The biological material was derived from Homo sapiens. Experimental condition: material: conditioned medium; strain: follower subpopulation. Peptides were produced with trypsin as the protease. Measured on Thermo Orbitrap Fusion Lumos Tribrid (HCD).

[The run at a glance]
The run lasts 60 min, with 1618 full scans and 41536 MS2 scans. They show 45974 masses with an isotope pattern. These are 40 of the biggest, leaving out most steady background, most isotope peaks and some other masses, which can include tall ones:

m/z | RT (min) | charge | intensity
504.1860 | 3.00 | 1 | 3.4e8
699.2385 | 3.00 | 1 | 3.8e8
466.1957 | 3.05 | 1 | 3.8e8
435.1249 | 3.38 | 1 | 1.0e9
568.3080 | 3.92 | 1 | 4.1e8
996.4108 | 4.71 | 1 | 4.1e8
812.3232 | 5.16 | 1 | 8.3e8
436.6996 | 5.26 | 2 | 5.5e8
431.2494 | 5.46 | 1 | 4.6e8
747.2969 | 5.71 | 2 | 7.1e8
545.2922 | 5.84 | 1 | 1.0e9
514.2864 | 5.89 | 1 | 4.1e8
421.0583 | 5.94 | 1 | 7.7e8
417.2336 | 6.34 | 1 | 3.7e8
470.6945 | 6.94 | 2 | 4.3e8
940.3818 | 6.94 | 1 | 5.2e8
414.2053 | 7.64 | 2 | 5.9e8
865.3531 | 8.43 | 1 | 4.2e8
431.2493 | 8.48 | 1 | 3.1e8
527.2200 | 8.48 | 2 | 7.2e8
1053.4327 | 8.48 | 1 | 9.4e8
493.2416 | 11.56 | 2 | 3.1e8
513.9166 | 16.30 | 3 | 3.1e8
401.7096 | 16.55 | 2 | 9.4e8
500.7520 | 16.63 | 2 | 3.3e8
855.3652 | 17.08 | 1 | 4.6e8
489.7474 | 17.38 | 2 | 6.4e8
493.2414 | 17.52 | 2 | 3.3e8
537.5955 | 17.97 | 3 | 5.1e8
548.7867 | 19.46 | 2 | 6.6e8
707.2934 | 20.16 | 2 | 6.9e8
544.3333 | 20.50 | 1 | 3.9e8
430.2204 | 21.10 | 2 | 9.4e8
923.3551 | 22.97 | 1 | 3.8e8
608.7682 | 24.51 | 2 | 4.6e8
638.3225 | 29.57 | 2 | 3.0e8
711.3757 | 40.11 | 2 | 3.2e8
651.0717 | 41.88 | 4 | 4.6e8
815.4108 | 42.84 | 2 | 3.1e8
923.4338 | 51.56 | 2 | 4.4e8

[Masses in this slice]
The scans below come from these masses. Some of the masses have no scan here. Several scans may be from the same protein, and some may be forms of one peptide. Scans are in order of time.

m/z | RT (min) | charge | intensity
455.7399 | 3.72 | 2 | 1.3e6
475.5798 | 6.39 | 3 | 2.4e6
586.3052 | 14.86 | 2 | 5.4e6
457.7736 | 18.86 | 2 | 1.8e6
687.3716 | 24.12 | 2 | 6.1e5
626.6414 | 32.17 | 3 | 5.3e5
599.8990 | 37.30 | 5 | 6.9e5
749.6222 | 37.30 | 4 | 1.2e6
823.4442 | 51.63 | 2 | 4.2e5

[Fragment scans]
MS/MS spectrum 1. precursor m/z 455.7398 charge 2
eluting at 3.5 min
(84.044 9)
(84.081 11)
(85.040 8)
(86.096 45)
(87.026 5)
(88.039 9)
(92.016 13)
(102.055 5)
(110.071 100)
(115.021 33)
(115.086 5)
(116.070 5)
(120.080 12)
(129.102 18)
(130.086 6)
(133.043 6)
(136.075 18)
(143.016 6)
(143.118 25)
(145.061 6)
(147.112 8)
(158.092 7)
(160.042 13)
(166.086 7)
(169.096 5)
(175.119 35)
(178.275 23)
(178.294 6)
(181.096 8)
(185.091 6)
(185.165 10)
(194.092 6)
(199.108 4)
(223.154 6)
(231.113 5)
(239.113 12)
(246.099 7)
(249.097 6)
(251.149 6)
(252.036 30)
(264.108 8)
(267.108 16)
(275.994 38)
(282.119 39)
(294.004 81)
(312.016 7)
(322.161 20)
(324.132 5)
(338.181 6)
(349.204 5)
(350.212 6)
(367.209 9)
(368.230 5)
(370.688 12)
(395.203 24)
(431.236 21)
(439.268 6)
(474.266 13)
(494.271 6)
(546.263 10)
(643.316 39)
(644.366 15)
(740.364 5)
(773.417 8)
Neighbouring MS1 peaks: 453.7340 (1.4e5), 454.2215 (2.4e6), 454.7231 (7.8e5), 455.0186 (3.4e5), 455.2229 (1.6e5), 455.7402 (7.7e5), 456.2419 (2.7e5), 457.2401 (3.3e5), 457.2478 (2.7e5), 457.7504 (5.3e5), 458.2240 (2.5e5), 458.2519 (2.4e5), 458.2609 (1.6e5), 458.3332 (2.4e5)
Matched peaks:
- 175.119: y1
- 474.266: y4
- 644.366: y6
- 773.417: y7
- 267.108: b2
- 324.132: b3
- 158.092: y1-NH3
- 249.097: b2-H2O
- 239.113: a2
- 84.044: Imm-E-H2O
- 86.096: Imm-L/I
- 102.055: Imm-E
- 110.071: Imm-H
Putative peptide: HEGLPTTR
P(correct): 65%
Alternatives: none close

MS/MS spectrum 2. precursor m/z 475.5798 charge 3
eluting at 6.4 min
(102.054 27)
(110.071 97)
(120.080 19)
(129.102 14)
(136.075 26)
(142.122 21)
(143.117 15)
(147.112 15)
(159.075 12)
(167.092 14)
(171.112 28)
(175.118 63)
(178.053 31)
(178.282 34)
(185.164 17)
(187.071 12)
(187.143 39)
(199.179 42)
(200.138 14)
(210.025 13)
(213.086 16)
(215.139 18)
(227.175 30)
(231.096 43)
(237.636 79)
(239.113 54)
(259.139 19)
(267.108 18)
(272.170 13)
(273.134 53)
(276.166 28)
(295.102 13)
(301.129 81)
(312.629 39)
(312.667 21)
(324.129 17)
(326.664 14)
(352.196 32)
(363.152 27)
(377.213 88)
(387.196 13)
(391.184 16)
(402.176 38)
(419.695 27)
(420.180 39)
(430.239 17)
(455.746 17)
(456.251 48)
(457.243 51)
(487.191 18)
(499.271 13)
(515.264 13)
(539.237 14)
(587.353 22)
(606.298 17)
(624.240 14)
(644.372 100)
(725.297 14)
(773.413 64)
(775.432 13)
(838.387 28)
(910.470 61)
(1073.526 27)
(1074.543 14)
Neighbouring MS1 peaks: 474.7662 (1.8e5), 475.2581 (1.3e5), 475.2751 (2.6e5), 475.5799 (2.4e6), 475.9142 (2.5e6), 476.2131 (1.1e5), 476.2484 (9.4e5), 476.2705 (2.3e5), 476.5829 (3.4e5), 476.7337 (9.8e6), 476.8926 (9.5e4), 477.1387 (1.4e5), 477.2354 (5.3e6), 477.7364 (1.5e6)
Matched peaks:
- 175.118: y1
- 276.166: y2
- 377.213: y3
- 237.636: y4²⁺
- 587.353: y5
- 644.372: y6
- 773.413: y7
- 910.470: y8
- 455.746: y8²⁺
- 1073.526: y9
- 215.139: b2
- 352.196: b3
- 515.264: b4
- 326.664: b5²⁺
- 391.184: b6²⁺
- 838.387: b7
- 419.695: b7²⁺
- 259.139: y2-NH3
- 456.251: y4-H2O
- 457.243: y4-NH3
- 187.143: a2
- 143.117: internal-GL-CO
- 159.075: internal-EG-CO
- 171.112: internal-GL
- 187.071: internal-EG
- 239.113: internal-TH
- 267.108: internal-HE
- 273.134: internal-HY-CO
- 301.129: internal-HY
- 324.129: internal-HEG
- 402.176: internal-THY
- 487.191: internal-YHEG
- 539.237: internal-THYH
- 102.054: Imm-E
- 110.071: Imm-H
- 136.075: Imm-Y
Putative peptide: LTHYHEGLPTTR
P(correct): 99%
Alternatives: none close

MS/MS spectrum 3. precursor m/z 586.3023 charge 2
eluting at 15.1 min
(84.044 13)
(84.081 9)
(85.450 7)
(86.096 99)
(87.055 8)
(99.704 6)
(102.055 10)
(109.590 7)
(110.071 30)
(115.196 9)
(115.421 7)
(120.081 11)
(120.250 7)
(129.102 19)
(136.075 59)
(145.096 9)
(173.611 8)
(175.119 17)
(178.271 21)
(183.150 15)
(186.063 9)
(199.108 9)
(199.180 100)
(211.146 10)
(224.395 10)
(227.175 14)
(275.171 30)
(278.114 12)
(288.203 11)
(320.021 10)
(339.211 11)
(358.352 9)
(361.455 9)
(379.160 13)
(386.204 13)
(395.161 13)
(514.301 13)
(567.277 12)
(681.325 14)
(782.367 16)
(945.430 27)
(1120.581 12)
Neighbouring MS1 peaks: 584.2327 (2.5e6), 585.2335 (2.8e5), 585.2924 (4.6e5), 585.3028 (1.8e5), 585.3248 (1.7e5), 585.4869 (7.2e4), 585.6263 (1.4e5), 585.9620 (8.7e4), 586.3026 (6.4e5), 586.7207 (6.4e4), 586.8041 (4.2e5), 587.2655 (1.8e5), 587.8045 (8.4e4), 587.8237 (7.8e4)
Matched peaks:
- 275.171: y3
- 567.277: y5
- 681.325: y6
- 782.367: y7
- 945.430: y8
- 227.175: b2
- 129.102: y1-H2O
- 386.204: y4-H2O
- 199.180: a2
- 278.114: internal-NY
- 379.160: internal-YTN
- 84.044: Imm-E-H2O
- 84.081: Imm-K-NH3
- 86.096: Imm-L/I
- 87.055: Imm-N
- 102.055: Imm-E
- 136.075: Imm-Y
Putative peptide: LIYTNYEAGK
P(correct): 99%
Alternatives: none close

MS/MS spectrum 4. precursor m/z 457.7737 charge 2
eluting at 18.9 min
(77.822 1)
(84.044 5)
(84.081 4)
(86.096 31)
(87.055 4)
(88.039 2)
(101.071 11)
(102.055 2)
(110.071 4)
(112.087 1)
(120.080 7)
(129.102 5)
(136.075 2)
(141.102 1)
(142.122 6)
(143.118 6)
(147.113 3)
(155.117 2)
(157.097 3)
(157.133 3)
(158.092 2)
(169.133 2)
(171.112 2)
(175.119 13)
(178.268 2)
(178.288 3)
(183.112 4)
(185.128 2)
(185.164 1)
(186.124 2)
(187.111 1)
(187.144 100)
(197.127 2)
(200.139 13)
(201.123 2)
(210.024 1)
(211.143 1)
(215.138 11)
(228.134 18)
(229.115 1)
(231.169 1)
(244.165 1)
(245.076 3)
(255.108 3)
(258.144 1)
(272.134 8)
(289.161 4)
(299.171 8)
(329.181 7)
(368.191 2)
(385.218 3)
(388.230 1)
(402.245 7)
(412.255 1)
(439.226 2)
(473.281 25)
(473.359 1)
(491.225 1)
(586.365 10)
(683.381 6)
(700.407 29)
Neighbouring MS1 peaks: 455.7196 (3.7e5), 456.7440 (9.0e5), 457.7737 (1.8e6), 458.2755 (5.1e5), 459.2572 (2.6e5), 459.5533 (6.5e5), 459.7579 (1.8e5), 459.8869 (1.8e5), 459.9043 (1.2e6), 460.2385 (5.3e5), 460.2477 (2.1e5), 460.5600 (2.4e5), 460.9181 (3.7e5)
Matched peaks:
- 175.119: y1
- 289.161: y2
- 402.245: y3
- 473.281: y4
- 586.365: y5
- 700.407: y6
- 215.138: b2
- 329.181: b3
- 158.092: y1-NH3
- 272.134: y2-NH3
- 385.218: y3-NH3
- 683.381: y6-NH3
- 197.127: b2-H2O
- 187.144: a2
- 157.133: internal-IA-CO
- 185.128: internal-IA
- 200.139: internal-IN-CO
- 228.134: internal-IN
- 299.171: internal-NIA
- 412.255: internal-INIA
- 86.096: Imm-L/I
- 87.055: Imm-N
- 112.087: Imm-R-NH3
Putative peptide: TINIALNR
P(correct): 99%
Alternatives: none close

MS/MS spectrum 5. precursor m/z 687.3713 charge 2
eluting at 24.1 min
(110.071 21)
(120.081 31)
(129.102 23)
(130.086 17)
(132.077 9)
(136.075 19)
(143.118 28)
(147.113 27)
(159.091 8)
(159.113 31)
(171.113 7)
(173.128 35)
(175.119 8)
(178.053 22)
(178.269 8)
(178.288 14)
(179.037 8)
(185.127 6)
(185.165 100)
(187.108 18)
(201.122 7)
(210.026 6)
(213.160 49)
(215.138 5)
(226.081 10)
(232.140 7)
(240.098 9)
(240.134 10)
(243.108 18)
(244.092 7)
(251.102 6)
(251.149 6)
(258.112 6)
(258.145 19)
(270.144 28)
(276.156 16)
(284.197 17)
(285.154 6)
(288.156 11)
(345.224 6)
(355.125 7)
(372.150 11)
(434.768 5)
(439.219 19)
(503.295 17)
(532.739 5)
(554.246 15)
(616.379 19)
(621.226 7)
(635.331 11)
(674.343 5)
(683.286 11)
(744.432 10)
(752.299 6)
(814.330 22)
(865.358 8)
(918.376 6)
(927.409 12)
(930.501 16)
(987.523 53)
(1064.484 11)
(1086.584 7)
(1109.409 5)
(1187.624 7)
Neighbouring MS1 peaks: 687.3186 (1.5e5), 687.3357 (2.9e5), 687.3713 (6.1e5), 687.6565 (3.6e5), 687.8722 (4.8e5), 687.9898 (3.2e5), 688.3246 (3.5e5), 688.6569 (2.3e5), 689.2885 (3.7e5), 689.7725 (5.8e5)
Matched peaks:
- 175.119: y1
- 232.140: y2
- 345.224: y3
- 503.295: y5
- 616.379: y6
- 744.432: y7
- 930.501: y9
- 987.523: y10
- 1086.584: y11
- 1187.624: y12
- 187.108: b2
- 288.156: b3
- 270.144: b3-H2O
- 159.113: a2
- 226.081: internal-GGE-H2O
- 240.134: internal-TVG-H2O
- 244.092: internal-GGE
- 258.145: internal-TVG
- 372.150: internal-GGEQ
Putative peptide: SVTVGGEQISAIGR
P(correct): 99%
Alternatives: none close

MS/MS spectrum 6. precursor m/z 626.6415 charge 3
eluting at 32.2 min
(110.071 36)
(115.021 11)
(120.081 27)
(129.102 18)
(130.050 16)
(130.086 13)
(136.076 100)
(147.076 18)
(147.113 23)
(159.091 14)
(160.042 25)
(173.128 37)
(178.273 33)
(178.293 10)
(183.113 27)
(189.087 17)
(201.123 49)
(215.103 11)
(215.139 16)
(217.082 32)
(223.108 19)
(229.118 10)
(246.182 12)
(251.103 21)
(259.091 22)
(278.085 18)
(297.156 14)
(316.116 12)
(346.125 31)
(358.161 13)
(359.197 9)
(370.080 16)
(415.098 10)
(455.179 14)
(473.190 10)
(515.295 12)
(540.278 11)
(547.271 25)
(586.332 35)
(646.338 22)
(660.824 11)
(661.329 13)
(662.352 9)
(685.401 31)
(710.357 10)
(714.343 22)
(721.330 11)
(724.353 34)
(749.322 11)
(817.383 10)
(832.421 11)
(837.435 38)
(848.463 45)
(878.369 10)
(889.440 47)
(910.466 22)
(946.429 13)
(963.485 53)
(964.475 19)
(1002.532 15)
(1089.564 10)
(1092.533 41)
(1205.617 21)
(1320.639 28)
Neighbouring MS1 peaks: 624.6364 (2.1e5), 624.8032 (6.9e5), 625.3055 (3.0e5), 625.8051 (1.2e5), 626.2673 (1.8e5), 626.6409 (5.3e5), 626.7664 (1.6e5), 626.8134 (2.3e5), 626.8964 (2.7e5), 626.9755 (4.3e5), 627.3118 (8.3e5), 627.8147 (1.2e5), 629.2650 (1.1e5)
Matched peaks:
- 147.113: y1
- 359.197: y3
- 515.295: y4
- 586.332: y5
- 685.401: y6
- 848.463: y7
- 963.485: y8
- 1092.533: y9
- 1205.617: y10
- 1320.639: y11
- 660.824: y11²⁺
- 710.357: y12²⁺
- 201.123: b2
- 129.102: y1-H2O
- 130.086: y1-NH3
- 183.113: b2-H2O
- 173.128: a2
- 346.125: internal-SEE
- 358.161: internal-EEV
- 473.190: internal-EEVD
- 136.076: Imm-Y
- 661.329: y11²⁺ M+1
Putative peptide: LSEEVDLEDYVARPDK
P(correct): 99%
Alternatives: none close

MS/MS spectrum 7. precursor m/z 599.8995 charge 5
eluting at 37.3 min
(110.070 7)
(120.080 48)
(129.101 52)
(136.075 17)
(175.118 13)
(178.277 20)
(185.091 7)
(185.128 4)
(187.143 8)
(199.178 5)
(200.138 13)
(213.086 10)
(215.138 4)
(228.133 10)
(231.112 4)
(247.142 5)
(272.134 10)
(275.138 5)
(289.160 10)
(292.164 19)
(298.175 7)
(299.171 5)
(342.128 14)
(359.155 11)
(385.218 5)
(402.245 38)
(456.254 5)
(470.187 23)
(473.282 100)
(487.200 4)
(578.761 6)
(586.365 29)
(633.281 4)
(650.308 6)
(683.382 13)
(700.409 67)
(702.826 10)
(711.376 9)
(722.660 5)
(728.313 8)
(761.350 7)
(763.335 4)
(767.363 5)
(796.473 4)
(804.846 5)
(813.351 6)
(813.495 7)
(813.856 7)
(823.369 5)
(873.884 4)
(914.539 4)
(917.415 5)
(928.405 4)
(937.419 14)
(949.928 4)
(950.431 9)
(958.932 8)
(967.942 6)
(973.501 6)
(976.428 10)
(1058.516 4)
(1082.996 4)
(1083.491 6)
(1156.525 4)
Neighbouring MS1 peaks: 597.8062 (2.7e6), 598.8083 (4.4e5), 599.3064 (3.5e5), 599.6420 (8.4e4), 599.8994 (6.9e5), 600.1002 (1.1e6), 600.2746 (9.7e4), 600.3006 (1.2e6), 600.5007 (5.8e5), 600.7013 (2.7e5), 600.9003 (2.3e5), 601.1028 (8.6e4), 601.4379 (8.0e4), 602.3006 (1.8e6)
Relative to scan 4, this peptide measures about 2080.93 Da heavier. Shared peaks include scan 4's y1, y2, y3, y4, y5 and y6.
Matched peaks:
- 175.118: y1
- 289.160: y2
- 402.245: y3
- 473.282: y4
- 586.365: y5
- 700.409: y6
- 813.495: y7
- 914.539: y8
- 292.164: b2
- 633.281: b5
- 761.350: b6
- 1058.516: b9
- 873.884: b15²⁺
- 917.415: b16²⁺
- 967.942: b17²⁺
- 272.134: y2-NH3
- 385.218: y3-NH3
- 456.254: y4-NH3
- 683.382: y6-NH3
- 796.473: y7-NH3
- 275.138: b2-NH3
- 928.405: b8-NH3
- 958.932: b17-H2O²⁺
- 1082.996: b19-H2O²⁺
- 1083.491: b19-NH3²⁺
- 185.091: internal-PS
- 185.128: internal-IA
- 187.143: internal-TI-CO
- 200.138: internal-IN-CO
- 213.086: internal-PD
- 215.138: internal-TI
- 228.133: internal-IN
- 298.175: internal-PSL
- 299.171: internal-NIA
- 342.128: internal-PDE
- 470.187: internal-PDEQ
- 487.200: internal-PHHD
- 110.070: Imm-H
- 120.080: Imm-F
- 136.075: Imm-Y
Putative peptide: YKPDEQPSLMPHHDASTFTINIALNR
P(correct): 98%
Alternatives: none close

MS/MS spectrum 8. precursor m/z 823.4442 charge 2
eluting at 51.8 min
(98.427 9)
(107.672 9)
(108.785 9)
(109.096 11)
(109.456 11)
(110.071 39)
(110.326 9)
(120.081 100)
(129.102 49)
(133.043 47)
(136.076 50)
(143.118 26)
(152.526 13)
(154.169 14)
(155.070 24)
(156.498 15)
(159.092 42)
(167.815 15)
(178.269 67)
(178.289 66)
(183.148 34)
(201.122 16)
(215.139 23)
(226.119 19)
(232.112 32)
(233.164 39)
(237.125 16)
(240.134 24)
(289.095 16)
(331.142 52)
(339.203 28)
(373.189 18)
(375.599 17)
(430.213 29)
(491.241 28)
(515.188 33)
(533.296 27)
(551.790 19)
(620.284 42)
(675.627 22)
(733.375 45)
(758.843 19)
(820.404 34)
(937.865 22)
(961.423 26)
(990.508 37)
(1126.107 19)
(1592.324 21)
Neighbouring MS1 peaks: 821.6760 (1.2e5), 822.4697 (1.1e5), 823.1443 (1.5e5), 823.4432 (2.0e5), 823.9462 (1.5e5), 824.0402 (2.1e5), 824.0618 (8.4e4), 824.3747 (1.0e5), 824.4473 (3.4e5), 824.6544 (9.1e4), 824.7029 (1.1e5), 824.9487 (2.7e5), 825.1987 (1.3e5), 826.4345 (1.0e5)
Matched peaks:
- 491.241: y4
- 620.284: y5
- 733.375: y6
- 820.404: y7
- 990.508: y9
- 331.142: b3
- 430.213: b4
- 129.102: y1-H2O
- 143.118: a2
- 373.189: internal-IC[Carbamidomethyl]V
- 133.043: Imm-C(cam)
Putative peptide: GIC[Carbamidomethyl]VLLGISLEDTQK
P(correct): 99%
Alternatives: none close

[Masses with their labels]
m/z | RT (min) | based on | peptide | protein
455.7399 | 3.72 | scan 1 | HEGLPTTR (uncertain) | PLOD1, if the peptide is right
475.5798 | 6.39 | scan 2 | LTHYHEGLPTTR | PLOD1
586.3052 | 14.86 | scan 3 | LIYTNYEAGK | GSTP1
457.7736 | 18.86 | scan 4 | TINIALNR | PLOD1
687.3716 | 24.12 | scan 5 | SVTVGGEQISAIGR | DTD1
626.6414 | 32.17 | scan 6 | LSEEVDLEDYVARPDK | PSMC4
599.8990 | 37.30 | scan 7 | YKPDEQPSLMPHHDASTFTINIALNR | PLOD1
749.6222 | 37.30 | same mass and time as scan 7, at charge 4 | YKPDEQPSLMPHHDASTFTINIALNR | PLOD1
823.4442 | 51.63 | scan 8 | GIC[Carbamidomethyl]VLLGISLEDTQK | DTD1

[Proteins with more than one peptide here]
- Scans 2, 4 and 7: 3 peptides of Procollagen-lysine,2-oxoglutarate 5-dioxygenase 1 (PLOD1, Q02809). These scans cover residues 645-670 and 704-715 of its 727 residues. Scan 1 may belong here too.
- Scans 5 and 8: 2 peptides of D-aminoacyl-tRNA deacylase 1 (DTD1, Q8TEA8). These scans cover residues 12-40 of its 209 residues.